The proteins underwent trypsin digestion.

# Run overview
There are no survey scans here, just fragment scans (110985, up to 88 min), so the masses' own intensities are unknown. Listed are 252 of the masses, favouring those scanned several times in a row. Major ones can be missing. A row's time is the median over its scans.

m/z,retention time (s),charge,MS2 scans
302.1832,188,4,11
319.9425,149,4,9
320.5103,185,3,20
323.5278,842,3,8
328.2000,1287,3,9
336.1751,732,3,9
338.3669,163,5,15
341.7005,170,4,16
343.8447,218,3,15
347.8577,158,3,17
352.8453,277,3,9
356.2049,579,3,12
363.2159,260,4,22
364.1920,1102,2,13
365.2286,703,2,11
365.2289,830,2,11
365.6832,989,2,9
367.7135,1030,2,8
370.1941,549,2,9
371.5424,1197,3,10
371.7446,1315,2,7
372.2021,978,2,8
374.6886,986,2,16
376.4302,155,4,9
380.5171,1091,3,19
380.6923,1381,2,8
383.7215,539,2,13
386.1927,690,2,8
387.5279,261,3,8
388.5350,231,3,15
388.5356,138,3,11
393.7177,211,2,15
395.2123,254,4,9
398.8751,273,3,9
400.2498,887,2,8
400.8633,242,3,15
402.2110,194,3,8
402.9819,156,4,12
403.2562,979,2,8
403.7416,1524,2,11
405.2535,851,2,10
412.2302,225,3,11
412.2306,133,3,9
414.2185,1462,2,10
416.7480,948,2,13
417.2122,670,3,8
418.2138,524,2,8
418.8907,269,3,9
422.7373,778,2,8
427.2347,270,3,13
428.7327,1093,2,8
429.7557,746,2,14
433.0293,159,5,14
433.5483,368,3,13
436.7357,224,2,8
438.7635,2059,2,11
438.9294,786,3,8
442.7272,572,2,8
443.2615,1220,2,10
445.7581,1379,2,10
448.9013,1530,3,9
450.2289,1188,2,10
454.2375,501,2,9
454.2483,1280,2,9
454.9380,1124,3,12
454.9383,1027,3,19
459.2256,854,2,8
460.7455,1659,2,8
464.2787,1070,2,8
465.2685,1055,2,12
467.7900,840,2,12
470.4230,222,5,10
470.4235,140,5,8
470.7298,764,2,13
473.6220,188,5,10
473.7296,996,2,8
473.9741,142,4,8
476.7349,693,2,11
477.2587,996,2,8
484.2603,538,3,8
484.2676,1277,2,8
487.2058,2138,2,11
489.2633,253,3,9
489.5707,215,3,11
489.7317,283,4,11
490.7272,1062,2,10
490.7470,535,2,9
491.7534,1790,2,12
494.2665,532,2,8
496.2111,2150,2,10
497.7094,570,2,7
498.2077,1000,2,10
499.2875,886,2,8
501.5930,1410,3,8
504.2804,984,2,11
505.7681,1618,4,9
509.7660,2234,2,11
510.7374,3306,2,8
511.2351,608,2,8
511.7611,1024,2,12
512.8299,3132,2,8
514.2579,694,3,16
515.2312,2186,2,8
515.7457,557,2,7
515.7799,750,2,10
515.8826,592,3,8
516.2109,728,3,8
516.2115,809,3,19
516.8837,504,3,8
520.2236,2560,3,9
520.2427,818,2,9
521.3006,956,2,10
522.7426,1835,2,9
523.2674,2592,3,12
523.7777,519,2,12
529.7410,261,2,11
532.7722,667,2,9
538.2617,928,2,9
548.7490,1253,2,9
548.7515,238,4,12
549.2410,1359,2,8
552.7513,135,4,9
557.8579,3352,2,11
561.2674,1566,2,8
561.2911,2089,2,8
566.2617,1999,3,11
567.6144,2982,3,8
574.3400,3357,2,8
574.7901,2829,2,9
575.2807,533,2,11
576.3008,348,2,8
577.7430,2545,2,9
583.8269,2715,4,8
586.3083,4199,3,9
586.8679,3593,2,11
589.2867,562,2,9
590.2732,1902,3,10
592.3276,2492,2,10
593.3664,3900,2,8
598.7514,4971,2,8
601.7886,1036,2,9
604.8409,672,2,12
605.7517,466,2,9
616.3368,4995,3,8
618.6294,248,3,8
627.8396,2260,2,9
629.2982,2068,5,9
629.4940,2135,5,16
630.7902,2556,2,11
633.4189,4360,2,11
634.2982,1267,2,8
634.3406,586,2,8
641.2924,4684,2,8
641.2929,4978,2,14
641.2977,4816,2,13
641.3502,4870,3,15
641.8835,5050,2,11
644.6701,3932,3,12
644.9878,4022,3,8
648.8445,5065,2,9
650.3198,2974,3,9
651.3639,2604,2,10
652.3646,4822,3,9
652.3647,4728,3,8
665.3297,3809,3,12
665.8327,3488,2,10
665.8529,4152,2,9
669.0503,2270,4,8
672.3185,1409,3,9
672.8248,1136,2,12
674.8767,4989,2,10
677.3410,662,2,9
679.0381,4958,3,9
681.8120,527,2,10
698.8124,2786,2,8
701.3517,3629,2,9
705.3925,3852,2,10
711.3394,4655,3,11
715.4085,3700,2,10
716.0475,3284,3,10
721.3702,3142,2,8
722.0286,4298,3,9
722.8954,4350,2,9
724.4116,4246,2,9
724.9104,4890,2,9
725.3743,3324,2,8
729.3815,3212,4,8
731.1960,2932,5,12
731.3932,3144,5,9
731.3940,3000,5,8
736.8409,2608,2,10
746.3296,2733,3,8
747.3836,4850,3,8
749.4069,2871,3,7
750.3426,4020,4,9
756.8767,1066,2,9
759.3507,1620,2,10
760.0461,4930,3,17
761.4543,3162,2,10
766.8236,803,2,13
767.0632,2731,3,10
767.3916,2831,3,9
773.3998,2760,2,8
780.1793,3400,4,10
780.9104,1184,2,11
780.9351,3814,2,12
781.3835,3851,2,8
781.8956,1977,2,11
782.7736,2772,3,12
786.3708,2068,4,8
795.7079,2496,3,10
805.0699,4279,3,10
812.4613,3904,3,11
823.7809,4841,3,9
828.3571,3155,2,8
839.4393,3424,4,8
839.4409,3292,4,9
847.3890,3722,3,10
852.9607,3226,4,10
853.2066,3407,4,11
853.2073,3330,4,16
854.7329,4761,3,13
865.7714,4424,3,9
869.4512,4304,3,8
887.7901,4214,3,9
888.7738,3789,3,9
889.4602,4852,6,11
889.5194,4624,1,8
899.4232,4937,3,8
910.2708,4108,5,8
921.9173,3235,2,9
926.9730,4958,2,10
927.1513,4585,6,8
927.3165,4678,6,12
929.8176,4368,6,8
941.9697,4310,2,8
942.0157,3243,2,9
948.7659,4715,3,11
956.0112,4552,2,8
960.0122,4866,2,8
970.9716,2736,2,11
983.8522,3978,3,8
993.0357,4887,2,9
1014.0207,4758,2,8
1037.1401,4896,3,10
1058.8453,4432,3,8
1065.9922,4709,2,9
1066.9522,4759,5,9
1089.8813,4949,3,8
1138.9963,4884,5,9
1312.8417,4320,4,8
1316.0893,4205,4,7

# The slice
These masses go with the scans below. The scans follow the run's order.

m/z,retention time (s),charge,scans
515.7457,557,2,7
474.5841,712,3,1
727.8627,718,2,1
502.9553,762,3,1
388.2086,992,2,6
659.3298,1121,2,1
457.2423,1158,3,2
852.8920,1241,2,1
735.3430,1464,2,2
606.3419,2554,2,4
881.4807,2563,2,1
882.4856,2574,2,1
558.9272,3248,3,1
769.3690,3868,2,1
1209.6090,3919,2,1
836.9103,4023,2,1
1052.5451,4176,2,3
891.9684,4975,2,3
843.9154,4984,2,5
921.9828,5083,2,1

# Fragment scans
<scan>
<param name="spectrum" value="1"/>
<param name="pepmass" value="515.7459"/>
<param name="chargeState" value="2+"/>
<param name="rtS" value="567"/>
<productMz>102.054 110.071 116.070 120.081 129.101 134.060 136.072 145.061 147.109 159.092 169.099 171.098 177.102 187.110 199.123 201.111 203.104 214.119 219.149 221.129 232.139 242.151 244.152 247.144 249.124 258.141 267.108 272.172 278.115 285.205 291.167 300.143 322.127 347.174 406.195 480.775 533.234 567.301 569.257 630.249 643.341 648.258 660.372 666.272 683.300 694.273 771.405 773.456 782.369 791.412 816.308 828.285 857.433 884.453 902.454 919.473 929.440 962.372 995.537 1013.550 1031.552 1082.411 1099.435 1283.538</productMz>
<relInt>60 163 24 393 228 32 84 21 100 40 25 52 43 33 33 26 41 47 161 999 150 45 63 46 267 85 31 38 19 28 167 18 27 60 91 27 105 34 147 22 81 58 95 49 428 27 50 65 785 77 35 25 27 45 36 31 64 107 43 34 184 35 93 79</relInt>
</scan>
Rank 1: TFVNYDGSK
P(correct): 99%
Identified fragments:
* 120.08 = F immonium
* 129.10 = y1-H2O
* 145.06 = GS internal
* 214.12 = VN internal
* 219.15 = FV-CO internal
* 221.13 = a2
* 247.14 = FV internal
* 249.12 = b2
* 278.12 = NY internal
* 291.17 = y3
* 406.20 = y4
* 569.26 = y5
* 666.27 = y6-NH3
* 683.30 = y6
* 782.37 = y7
* 929.44 = y8

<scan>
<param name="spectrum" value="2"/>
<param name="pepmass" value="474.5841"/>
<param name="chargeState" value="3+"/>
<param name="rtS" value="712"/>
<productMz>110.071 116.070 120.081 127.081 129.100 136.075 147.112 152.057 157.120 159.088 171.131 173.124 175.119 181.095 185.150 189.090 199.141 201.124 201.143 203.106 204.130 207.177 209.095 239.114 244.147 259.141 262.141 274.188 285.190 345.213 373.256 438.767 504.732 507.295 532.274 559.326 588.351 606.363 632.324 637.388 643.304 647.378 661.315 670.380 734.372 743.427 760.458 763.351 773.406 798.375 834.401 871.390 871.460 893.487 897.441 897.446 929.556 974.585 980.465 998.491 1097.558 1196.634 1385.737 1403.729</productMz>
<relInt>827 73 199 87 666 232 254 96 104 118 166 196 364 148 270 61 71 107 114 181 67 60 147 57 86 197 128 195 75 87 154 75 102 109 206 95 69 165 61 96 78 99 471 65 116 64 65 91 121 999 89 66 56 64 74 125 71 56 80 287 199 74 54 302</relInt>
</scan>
Rank 1: QPVVTVHEELDR
P(correct): 98%
Identified fragments:
* 110.07 = H immonium
* 175.12 = y1
* 201.12 = VT internal
* 209.10 = b2-NH3
* 507.30 = b5-H2O
* 532.27 = y4
* 606.36 = b6-H2O
* 643.30 = y5-H2O
* 661.32 = y5
* 743.43 = b7-H2O
* 798.38 = y6
* 897.44 = y7
* 998.49 = y8
* 1097.56 = y9
* 1196.63 = y10

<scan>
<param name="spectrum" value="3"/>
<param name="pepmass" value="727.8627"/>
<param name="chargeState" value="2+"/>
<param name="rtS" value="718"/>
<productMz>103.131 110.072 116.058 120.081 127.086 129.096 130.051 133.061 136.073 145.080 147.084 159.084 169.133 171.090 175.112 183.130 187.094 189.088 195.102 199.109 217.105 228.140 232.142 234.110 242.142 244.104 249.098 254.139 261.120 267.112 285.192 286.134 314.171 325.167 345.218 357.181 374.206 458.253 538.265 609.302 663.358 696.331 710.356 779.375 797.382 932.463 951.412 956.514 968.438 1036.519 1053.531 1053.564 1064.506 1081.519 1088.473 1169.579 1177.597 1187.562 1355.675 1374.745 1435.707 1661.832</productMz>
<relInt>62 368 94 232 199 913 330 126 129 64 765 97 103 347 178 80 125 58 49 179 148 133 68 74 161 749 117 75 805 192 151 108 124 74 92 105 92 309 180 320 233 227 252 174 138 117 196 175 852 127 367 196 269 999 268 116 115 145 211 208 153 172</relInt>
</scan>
Rank 1: IATHDASTNGLINQ
P(correct): 99%
Identified fragments:
* 110.07 = H immonium
* 130.05 = y1-NH3
* 261.12 = y2
* 357.18 = y3-NH3
* 374.21 = y3
* 538.27 = b5
* 609.30 = b6
* 696.33 = b7
* 779.38 = b8-H2O
* 797.38 = b8
* 951.41 = b10-NH3
* 968.44 = b10
* 1053.53 = a11
* 1064.51 = b11-NH3
* 1081.52 = b11
* 1177.60 = b12-NH3

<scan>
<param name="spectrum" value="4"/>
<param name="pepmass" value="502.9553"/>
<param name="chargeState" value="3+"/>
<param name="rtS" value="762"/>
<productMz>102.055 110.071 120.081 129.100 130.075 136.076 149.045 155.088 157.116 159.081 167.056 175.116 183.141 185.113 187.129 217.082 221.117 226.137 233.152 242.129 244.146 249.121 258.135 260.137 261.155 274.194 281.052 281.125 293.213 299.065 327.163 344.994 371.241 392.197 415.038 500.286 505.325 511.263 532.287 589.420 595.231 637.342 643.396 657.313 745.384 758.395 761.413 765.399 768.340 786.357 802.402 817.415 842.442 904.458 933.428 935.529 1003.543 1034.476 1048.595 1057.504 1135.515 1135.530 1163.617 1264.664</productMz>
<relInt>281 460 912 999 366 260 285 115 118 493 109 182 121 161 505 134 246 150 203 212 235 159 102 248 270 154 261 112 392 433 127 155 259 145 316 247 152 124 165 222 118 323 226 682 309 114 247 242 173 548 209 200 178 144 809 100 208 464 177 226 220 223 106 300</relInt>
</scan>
Rank 1: KITDLGLQHEPVR at M+1
P(correct): 90%
Identified fragments:
* 102.06 = E immonium
* 110.07 = H immonium
* 175.12 = y1
* 242.13 = y4-NH3 2+
* 371.24 = y3
* 500.29 = y4
* 637.34 = y5
* 765.40 = y6
* 1048.60 = y9
* 1163.62 = y10
* 1264.66 = y11

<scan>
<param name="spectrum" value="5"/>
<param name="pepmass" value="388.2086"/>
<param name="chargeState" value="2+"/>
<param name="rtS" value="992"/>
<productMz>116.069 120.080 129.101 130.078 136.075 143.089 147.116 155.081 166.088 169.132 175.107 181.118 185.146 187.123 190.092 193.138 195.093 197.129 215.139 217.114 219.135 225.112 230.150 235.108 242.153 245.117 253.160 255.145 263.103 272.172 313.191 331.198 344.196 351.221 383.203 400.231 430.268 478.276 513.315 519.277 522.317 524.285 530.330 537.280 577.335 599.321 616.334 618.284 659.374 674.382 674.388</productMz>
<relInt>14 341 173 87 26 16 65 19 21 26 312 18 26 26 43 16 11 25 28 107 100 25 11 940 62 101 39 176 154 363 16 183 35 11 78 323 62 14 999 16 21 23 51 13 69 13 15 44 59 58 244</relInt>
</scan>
Rank 1: no peptide assigned

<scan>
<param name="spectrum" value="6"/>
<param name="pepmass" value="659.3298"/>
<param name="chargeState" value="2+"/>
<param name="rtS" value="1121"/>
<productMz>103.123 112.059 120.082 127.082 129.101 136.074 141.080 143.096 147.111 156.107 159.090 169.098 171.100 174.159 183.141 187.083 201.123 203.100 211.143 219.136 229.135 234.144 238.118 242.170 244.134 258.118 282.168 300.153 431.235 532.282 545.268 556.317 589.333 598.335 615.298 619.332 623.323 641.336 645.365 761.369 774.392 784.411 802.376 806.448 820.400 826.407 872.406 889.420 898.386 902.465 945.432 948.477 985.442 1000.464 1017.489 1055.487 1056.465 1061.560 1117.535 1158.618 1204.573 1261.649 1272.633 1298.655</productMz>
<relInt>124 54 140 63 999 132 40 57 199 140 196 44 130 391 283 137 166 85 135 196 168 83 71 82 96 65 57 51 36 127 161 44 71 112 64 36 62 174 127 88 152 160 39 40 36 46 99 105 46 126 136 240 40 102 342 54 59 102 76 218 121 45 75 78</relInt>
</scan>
Rank 1: ISVEQDLEQEK
P(correct): 90%
Identified fragments:
* 129.10 = y1-H2O
* 147.11 = y1
* 201.12 = b2
* 761.37 = y6
* 872.41 = y7-NH3
* 889.42 = y7
* 1000.46 = y8-H2O
* 1117.54 = y9
* 1204.57 = y10

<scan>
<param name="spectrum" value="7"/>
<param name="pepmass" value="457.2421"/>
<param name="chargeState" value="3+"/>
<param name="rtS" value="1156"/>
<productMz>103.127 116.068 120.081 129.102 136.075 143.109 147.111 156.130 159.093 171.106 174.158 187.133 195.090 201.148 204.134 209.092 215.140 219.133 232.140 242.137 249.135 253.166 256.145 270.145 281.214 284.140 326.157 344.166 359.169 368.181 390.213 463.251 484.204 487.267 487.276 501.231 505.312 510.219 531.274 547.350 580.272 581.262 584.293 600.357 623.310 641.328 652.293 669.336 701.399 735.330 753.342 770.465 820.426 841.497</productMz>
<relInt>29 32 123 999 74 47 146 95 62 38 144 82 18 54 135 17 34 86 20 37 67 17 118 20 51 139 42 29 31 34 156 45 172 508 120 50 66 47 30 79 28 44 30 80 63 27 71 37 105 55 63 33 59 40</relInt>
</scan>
Rank 1: QEKDPATLPWGK
P(correct): 99%
Identified fragments:
* 129.10 = y1-H2O
* 147.11 = y1
* 159.09 = W immonium
* 204.13 = y2
* 270.15 = PAT internal
* 326.16 = b6-H2O 2+
* 390.21 = y3
* 484.20 = b4-NH3
* 487.27 = y4
* 501.23 = b4
* 580.27 = b5-H2O
* 581.26 = b5-NH3
* 600.36 = y5
* 652.29 = b6-NH3
* 701.40 = y6
* 753.34 = b7-NH3

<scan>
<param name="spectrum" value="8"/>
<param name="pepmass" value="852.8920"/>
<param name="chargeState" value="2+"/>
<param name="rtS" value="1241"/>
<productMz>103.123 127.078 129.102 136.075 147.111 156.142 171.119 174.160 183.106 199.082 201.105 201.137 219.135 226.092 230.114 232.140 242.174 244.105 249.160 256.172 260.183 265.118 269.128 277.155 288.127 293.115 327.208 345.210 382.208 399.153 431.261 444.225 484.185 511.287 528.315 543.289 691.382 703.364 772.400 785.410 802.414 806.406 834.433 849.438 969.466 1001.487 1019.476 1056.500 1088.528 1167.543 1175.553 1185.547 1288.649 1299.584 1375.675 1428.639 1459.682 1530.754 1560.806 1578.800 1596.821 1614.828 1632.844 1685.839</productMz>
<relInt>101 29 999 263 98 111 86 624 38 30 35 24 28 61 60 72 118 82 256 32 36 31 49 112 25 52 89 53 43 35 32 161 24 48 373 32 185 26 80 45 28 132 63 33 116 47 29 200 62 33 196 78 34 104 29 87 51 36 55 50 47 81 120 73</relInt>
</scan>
Rank 1: IYENESYDYPGNIK
P(correct): 99%
Identified fragments:
* 129.10 = y1-H2O
* 136.08 = Y immonium
* 147.11 = y1
* 249.16 = a2
* 277.16 = b2
* 382.21 = PGNI internal
* 431.26 = y4
* 511.29 = y5-NH3
* 528.32 = y5
* 691.38 = y6
* 806.41 = y7
* 969.47 = y8
* 1056.50 = y9
* 1167.54 = y10-H2O
* 1185.55 = y10
* 1299.58 = y11
* 1428.64 = y12

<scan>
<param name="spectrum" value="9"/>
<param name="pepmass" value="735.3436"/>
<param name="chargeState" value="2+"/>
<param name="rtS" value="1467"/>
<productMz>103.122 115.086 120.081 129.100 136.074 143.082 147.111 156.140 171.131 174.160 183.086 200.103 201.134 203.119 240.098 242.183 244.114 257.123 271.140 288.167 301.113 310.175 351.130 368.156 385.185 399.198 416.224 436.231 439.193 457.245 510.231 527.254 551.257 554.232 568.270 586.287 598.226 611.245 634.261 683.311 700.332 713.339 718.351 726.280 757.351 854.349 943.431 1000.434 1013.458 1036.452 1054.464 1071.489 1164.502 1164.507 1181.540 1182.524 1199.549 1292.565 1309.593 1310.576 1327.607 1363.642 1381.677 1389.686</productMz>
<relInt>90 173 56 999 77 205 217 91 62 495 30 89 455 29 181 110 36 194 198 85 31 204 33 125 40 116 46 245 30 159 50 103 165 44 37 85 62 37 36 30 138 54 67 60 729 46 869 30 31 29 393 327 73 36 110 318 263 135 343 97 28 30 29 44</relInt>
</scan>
Rank 1: AAQQQWGNEFYK
P(correct): 99%
Identified fragments:
* 115.09 = a2
* 120.08 = F immonium
* 136.07 = Y immonium
* 143.08 = b2
* 147.11 = y1
* 200.10 = AQ internal
* 257.12 = QQ internal
* 271.14 = b3
* 301.11 = GNE internal
* 310.18 = y2
* 385.19 = QQQ internal
* 399.20 = b4
* 457.25 = y3
* 510.23 = b5-NH3
* 527.25 = b5
* 586.29 = y4
* 683.31 = y5-NH3
* 700.33 = y5
* 713.34 = b6
* 757.35 = y6
* 943.43 = y7
* 1054.46 = y8-NH3
* 1071.49 = y8
* 1181.54 = y9-H2O
* 1182.52 = y9-NH3
* 1199.55 = y9
* 1309.59 = y10-H2O
* 1310.58 = y10-NH3
* 1327.61 = y10

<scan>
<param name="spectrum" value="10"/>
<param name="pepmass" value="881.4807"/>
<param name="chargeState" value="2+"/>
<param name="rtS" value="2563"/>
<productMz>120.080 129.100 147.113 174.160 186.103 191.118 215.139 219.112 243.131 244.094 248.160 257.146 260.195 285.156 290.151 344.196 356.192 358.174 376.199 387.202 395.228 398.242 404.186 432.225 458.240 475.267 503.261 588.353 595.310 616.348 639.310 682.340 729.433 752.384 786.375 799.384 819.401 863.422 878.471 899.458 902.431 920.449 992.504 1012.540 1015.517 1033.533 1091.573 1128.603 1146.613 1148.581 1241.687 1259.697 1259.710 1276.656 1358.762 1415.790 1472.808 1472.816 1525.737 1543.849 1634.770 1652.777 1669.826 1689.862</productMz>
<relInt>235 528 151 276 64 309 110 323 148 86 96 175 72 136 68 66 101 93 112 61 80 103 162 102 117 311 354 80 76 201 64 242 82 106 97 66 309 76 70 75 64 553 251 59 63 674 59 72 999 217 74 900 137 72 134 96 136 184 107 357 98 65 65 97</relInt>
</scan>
Rank 1: AFAGGVIIITHSAEFTK
P(correct): 99%
Identified fragments:
* 120.08 = F immonium
* 147.11 = y1
* 191.12 = a2
* 215.14 = IT internal
* 219.11 = b2
* 248.16 = y2
* 285.16 = AGGV internal
* 290.15 = b3
* 395.23 = y3
* 475.27 = a6
* 503.26 = b6
* 588.35 = a7
* 595.31 = y5
* 616.35 = b7
* 682.34 = y6
* 729.43 = b8
* 819.40 = y7
* 902.43 = y8-H2O
* 920.45 = y8
* 1015.52 = y9-H2O
* 1033.53 = y9
* 1128.60 = y10-H2O
* 1146.61 = y10
* 1241.69 = y11-H2O
* 1259.70 = y11
* 1358.76 = y12
* 1415.79 = y13
* 1472.81 = y14
* 1543.85 = y15

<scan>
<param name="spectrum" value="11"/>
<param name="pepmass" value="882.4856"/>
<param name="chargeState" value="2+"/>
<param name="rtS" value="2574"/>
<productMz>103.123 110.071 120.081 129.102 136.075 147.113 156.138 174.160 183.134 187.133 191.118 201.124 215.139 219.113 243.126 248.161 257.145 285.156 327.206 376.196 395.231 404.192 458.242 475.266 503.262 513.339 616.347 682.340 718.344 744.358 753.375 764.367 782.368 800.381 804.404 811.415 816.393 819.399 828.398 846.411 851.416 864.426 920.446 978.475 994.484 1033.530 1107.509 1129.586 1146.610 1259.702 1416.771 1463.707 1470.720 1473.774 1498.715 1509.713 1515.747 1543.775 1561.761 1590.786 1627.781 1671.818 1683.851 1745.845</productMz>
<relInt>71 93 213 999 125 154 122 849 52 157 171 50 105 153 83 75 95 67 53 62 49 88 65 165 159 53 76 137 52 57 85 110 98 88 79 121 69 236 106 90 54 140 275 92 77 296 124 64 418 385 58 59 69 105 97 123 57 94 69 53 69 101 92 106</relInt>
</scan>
Rank 1: AFAGGVIIITHSAEFTK at M+2
P(correct): 99%
Identified fragments:
* 110.07 = H immonium
* 120.08 = F immonium
* 129.10 = y1-H2O
* 147.11 = y1
* 191.12 = a2
* 219.11 = b2
* 248.16 = y2
* 285.16 = AGGV internal
* 376.20 = a5
* 395.23 = y3
* 404.19 = b5
* 475.27 = a6
* 503.26 = b6
* 616.35 = b7
* 682.34 = y6
* 819.40 = y7
* 920.45 = y8
* 1033.53 = y9
* 1129.59 = y10-NH3
* 1146.61 = y10
* 1259.70 = y11

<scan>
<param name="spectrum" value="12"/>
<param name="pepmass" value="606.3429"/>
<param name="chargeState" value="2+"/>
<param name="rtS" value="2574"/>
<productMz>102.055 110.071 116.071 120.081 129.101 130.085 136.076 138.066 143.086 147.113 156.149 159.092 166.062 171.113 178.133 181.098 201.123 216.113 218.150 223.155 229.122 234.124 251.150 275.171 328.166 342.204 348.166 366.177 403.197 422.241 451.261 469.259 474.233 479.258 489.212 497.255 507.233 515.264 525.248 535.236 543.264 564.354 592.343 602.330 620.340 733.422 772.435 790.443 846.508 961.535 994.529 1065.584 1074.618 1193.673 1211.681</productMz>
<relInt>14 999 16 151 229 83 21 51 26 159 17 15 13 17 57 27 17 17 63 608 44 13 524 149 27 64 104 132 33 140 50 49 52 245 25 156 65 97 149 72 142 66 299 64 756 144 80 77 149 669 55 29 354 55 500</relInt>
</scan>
Rank 1: HLDLLPTFGAK
P(correct): 99%
Identified fragments:
* 110.07 = H immonium
* 120.08 = F immonium
* 129.10 = y1-H2O
* 130.09 = y1-NH3
* 147.11 = y1
* 201.12 = y2-NH3
* 218.15 = y2
* 223.16 = a2
* 251.15 = b2
* 275.17 = y3
* 342.20 = LDL internal
* 348.17 = b3-H2O
* 366.18 = b3
* 403.20 = PTFG internal
* 422.24 = y4
* 469.26 = b8 2+
* 474.23 = PTFGA internal
* 479.26 = b4
* 564.35 = a5
* 592.34 = b5
* 602.33 = y6-H2O
* 620.34 = y6
* 733.42 = y7
* 772.44 = b7-H2O
* 790.44 = b7
* 846.51 = y8
* 961.54 = y9
* 994.53 = b9
* 1074.62 = y10
* 1211.68 = precursor

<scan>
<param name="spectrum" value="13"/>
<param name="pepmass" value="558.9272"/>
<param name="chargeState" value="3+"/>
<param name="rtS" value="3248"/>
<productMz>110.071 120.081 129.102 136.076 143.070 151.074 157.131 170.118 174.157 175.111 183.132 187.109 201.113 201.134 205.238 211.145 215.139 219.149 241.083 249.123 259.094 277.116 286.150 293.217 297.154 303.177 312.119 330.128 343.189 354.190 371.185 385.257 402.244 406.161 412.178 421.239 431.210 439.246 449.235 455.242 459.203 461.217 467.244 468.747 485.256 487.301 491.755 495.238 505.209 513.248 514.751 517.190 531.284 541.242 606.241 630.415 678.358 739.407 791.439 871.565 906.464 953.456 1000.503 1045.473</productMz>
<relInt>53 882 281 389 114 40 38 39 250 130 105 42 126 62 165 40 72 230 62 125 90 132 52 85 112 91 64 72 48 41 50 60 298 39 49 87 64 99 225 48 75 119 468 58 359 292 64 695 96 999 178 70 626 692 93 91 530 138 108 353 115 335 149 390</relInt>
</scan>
Rank 1: EFEEAYDLFEVQR
P(correct): 99%
Identified fragments:
* 120.08 = F immonium
* 136.08 = Y immonium
* 249.12 = a2
* 277.12 = b2
* 286.15 = y2-NH3
* 303.18 = y2
* 312.12 = EEA-H2O internal
* 330.13 = EEA internal
* 402.24 = y3
* 406.16 = b3
* 517.19 = b4-H2O
* 531.28 = y4
* 606.24 = b5
* 678.36 = y5
* 791.44 = y6
* 906.46 = y7

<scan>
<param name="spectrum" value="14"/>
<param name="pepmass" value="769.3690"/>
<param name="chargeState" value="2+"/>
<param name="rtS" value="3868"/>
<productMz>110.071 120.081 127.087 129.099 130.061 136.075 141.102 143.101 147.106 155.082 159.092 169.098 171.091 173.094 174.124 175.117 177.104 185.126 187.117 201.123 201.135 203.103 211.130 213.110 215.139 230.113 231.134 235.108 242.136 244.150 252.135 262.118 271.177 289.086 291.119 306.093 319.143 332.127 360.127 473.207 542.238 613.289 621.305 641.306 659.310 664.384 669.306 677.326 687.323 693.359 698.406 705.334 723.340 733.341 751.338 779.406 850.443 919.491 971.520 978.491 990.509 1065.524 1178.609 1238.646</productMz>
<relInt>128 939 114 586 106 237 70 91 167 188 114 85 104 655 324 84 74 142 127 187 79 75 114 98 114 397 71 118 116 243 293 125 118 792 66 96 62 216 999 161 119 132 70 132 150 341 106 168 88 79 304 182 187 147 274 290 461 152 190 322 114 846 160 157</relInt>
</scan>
Rank 1: [Acetyl]-MDALSEANGTFALR
P(correct): 90%
Identified fragments:
* 120.08 = F immonium
* 175.12 = y1
* 271.18 = y2-NH3
* 289.09 = b2
* 332.13 = a3
* 360.13 = b3
* 473.21 = b4
* 542.24 = b5-H2O
* 664.38 = y6
* 978.49 = y9
* 1065.52 = y10
* 1178.61 = y11

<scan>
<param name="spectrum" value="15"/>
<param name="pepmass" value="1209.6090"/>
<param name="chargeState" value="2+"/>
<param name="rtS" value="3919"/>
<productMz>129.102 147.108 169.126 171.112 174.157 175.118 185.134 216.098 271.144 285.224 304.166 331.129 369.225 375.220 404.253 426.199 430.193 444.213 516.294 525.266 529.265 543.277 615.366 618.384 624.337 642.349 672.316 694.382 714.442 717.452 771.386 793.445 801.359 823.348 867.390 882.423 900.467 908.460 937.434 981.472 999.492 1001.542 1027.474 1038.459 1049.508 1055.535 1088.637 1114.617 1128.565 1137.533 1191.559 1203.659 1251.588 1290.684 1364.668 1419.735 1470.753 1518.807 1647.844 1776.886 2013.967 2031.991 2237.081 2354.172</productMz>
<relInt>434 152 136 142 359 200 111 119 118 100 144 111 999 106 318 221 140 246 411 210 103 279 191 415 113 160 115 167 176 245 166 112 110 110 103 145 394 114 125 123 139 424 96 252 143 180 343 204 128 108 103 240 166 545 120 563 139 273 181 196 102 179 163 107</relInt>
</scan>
Rank 1: LGSADVVEEVESDGSNIVTITGVK
P(correct): 90%
Identified fragments:
* 129.10 = y1-H2O
* 171.11 = b2
* 216.10 = GSA internal
* 404.25 = y4
* 426.20 = b5-H2O
* 444.21 = b5
* 525.27 = b6-H2O
* 543.28 = b6
* 618.38 = y6
* 624.34 = b7-H2O
* 642.35 = b7
* 717.45 = y7
* 771.39 = b8
* 882.42 = b9-H2O
* 981.47 = b10-H2O
* 999.49 = b10
* 1088.64 = y11
* 1203.66 = y12
* 1290.68 = y13
* 1419.74 = y14
* 1518.81 = y15
* 1647.84 = y16
* 1776.89 = y17

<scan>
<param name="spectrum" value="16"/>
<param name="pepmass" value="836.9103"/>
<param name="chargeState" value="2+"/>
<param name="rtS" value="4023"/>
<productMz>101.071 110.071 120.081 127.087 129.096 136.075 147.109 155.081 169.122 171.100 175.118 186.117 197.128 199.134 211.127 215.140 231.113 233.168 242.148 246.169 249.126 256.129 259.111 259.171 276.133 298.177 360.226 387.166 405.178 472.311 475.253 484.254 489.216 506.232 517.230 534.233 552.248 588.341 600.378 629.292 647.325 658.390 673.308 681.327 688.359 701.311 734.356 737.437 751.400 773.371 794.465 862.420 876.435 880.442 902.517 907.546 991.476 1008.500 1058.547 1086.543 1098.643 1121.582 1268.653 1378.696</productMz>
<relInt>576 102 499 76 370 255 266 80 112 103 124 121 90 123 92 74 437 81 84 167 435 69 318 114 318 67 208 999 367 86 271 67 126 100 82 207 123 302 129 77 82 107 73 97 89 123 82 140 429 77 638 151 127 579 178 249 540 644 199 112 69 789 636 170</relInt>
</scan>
Rank 1: EFQFLQEYLDNVK
P(correct): 90%
Identified fragments:
* 101.07 = Q immonium
* 120.08 = F immonium
* 136.08 = Y immonium
* 249.13 = a2
* 259.11 = b2-H2O
* 276.13 = FQ internal
* 360.23 = y3
* 387.17 = b3-H2O
* 405.18 = b3
* 475.25 = y4
* 534.23 = b4-H2O
* 552.25 = b4
* 588.34 = y5
* 647.33 = b5-H2O
* 751.40 = y6
* 862.42 = y7-H2O
* 880.44 = y7
* 991.48 = y8-NH3
* 1008.50 = y8
* 1121.58 = y9
* 1268.65 = y10
* 1378.70 = y11-H2O

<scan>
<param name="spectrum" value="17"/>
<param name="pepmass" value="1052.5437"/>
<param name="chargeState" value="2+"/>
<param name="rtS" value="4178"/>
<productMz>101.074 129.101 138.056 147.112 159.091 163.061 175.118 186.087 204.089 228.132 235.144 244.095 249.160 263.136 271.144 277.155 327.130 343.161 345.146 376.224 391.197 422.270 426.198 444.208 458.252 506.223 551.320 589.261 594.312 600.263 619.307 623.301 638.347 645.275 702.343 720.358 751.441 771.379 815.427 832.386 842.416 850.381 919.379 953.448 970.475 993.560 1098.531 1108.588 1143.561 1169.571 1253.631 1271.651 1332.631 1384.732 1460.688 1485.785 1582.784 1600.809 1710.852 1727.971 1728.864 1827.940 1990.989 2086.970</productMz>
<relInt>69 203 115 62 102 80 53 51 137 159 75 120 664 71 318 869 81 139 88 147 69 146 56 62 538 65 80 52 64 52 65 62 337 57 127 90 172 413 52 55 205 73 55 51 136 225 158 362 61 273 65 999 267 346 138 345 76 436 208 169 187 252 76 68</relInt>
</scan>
Rank 1: IYVQDTIYDELLSEFKK
P(correct): 99%
Identified fragments:
* 129.10 = y1-H2O
* 147.11 = y1
* 228.13 = VQ internal
* 249.16 = a2
* 277.16 = b2
* 343.16 = VQD internal
* 376.22 = b3
* 391.20 = YVQ internal
* 422.27 = y3
* 444.21 = VQDT internal
* 506.22 = YVQD internal
* 551.32 = y4
* 619.31 = b5
* 638.35 = y5
* 702.34 = b6-H2O
* 720.36 = b6
* 751.44 = y6
* 815.43 = b7-H2O
* 970.48 = b16-H2O 2+
* 993.56 = y8
* 1108.59 = y9
* 1253.63 = y10-H2O
* 1271.65 = y10
* 1384.73 = y11
* 1485.79 = y12
* 1582.78 = y13-H2O
* 1600.81 = y13
* 1710.85 = y14-H2O
* 1728.86 = y14
* 1827.94 = y15
* 1990.99 = y16

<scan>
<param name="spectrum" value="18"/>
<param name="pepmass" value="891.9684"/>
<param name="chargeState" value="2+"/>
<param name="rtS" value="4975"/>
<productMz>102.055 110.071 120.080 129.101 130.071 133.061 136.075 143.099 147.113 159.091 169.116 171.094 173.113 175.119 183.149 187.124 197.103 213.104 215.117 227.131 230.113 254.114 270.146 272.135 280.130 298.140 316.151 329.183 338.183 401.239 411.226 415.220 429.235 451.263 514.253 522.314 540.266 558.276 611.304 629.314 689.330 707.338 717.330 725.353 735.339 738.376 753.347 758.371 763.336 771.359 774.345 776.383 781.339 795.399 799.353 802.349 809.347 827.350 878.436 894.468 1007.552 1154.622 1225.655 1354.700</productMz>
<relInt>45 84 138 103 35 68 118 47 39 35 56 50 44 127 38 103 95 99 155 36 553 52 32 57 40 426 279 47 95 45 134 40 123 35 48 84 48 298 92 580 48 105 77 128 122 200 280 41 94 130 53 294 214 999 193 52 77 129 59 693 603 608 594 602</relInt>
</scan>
Rank 1: [Delta:H(2)C(2)]-TSTIEAFLVGSEALYR
P(correct): 85%
Identified fragments:
* 102.06 = E immonium
* 120.08 = F immonium
* 136.08 = Y immonium
* 175.12 = y1
* 298.14 = b3-H2O
* 316.15 = b3
* 338.18 = y2
* 401.24 = a4
* 411.23 = b4-H2O
* 415.22 = TIEA internal
* 429.24 = b4
* 451.26 = y3
* 540.27 = b5-H2O
* 558.28 = b5
* 611.30 = b6-H2O
* 629.31 = b6
* 738.38 = y6
* 758.37 = b7-H2O
* 776.38 = b7
* 795.40 = y7
* 894.47 = y8
* 1007.55 = y9
* 1154.62 = y10
* 1225.66 = y11
* 1354.70 = y12

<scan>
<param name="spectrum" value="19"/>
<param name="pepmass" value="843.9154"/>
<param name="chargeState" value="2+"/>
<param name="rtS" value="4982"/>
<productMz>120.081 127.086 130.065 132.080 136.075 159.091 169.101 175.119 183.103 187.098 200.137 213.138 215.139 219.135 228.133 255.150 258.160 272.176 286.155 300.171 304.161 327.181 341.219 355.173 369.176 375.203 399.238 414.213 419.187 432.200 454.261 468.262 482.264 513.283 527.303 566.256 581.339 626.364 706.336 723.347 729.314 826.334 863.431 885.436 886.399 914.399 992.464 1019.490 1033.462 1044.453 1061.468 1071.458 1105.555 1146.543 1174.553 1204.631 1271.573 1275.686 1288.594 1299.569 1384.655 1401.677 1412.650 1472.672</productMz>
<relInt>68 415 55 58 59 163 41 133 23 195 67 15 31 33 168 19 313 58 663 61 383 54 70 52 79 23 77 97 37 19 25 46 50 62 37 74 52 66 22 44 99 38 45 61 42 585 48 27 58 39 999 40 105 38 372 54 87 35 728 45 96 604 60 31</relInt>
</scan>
Rank 1: VWLNLFANYFDER
P(correct): 99%
Identified fragments:
* 120.08 = F immonium
* 136.08 = Y immonium
* 159.09 = W immonium
* 175.12 = y1
* 228.13 = LN internal
* 258.16 = a2
* 272.18 = WL-CO internal
* 286.16 = b2
* 300.17 = WL internal
* 304.16 = y2
* 341.22 = LNL internal
* 375.20 = NLF internal
* 399.24 = b3
* 414.21 = WLN internal
* 419.19 = y3
* 513.28 = b4
* 566.26 = y4
* 626.36 = b5
* 729.31 = y5
* 826.33 = y6-NH3
* 914.40 = y7
* 1061.47 = y8
* 1174.55 = y9
* 1271.57 = y10-NH3
* 1288.59 = y10
* 1384.66 = y11-NH3
* 1401.68 = y11

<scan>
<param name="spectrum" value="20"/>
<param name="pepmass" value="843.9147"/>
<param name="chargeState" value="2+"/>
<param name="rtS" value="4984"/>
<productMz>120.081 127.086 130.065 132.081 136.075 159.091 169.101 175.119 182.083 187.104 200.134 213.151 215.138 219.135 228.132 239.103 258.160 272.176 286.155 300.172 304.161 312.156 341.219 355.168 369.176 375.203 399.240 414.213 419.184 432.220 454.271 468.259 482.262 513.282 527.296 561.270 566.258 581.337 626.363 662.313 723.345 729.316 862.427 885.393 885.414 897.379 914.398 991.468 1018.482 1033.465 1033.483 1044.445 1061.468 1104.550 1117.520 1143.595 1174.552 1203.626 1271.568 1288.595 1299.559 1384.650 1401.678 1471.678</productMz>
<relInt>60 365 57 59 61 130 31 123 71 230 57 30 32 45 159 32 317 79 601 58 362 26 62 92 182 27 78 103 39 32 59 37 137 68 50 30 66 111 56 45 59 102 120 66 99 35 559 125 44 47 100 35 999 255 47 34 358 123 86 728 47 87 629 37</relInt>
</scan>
The same precursor as scan 19 and at about the same time. The peaks in common include scan 19's y3, y4, y5, y7, y8, y9, y10 and y11.
Rank 1: VWLNLFANYFDER
P(correct): 99%
Identified fragments:
* 120.08 = F immonium
* 136.08 = Y immonium
* 159.09 = W immonium
* 175.12 = y1
* 228.13 = LN internal
* 258.16 = a2
* 272.18 = WL-CO internal
* 286.16 = b2
* 300.17 = WL internal
* 304.16 = y2
* 341.22 = LNL internal
* 375.20 = NLF internal
* 399.24 = b3
* 414.21 = WLN internal
* 419.18 = y3
* 513.28 = b4
* 527.30 = WLNL internal
* 566.26 = y4
* 626.36 = b5
* 729.32 = y5
* 897.38 = y7-NH3
* 914.40 = y7
* 1044.45 = y8-NH3
* 1061.47 = y8
* 1104.55 = b9-NH3
* 1174.55 = y9
* 1271.57 = y10-NH3
* 1288.60 = y10
* 1384.65 = y11-NH3
* 1401.68 = y11

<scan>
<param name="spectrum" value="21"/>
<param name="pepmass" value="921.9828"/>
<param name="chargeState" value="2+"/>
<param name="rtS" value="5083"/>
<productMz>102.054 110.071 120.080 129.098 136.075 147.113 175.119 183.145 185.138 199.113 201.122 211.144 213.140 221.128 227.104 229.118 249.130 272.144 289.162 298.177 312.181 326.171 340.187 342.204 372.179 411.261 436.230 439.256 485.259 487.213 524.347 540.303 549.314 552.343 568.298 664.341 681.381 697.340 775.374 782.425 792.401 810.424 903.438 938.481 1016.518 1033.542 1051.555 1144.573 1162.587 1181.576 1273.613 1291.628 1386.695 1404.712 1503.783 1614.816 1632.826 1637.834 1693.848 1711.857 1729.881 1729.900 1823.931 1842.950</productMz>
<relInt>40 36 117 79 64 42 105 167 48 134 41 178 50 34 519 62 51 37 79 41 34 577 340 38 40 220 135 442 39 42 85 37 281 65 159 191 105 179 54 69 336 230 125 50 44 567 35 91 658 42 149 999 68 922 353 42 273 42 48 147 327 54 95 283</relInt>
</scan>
Rank 1: IPEVLEELQQDLFNR
P(correct): 99%
Identified fragments:
* 102.05 = E immonium
* 120.08 = F immonium
* 175.12 = y1
* 201.12 = EV-CO internal
* 211.14 = b2
* 227.10 = PE internal
* 229.12 = EV internal
* 289.16 = y2
* 326.17 = PEV internal
* 340.19 = b3
* 342.20 = EVL internal
* 372.18 = LEE internal
* 411.26 = a4
* 436.23 = y3
* 439.26 = b4
* 485.26 = LEEL internal
* 524.35 = a5
* 549.31 = y4
* 552.34 = b5
* 568.30 = PEVLE internal
* 664.34 = y5
* 681.38 = b6
* 697.34 = PEVLEE internal
* 775.37 = y6-NH3
* 782.43 = a7
* 792.40 = y6
* 810.42 = b7
* 903.44 = y7-NH3
* 1016.52 = y8-NH3
* 1033.54 = y8
* 1144.57 = y9-H2O
* 1162.59 = y9
* 1273.61 = y10-H2O
* 1291.63 = y10
* 1386.70 = y11-H2O
* 1404.71 = y11
* 1503.78 = y12
* 1614.82 = y13-H2O
* 1632.83 = y13
* 1711.86 = y14-H2O
* 1729.88 = y14
* 1842.95 = precursor

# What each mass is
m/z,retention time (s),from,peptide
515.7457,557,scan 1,TFVNYDGSK
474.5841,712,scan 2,QPVVTVHEELDR
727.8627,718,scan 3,IATHDASTNGLINQ
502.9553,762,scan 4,KITDLGLQHEPVR at M+1
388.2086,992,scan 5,unlabelled
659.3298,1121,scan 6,ISVEQDLEQEK
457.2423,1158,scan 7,QEKDPATLPWGK
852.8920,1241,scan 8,IYENESYDYPGNIK
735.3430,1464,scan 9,AAQQQWGNEFYK
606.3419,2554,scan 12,HLDLLPTFGAK
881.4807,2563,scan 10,AFAGGVIIITHSAEFTK
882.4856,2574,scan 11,AFAGGVIIITHSAEFTK at M+2
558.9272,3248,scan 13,EFEEAYDLFEVQR
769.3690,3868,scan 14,[Acetyl]-MDALSEANGTFALR
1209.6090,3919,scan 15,LGSADVVEEVESDGSNIVTITGVK
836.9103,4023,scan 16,EFQFLQEYLDNVK
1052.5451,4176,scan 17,IYVQDTIYDELLSEFKK
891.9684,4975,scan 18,[Delta:H(2)C(2)]-TSTIEAFLVGSEALYR
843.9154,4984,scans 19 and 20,VWLNLFANYFDER
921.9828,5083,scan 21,IPEVLEELQQDLFNR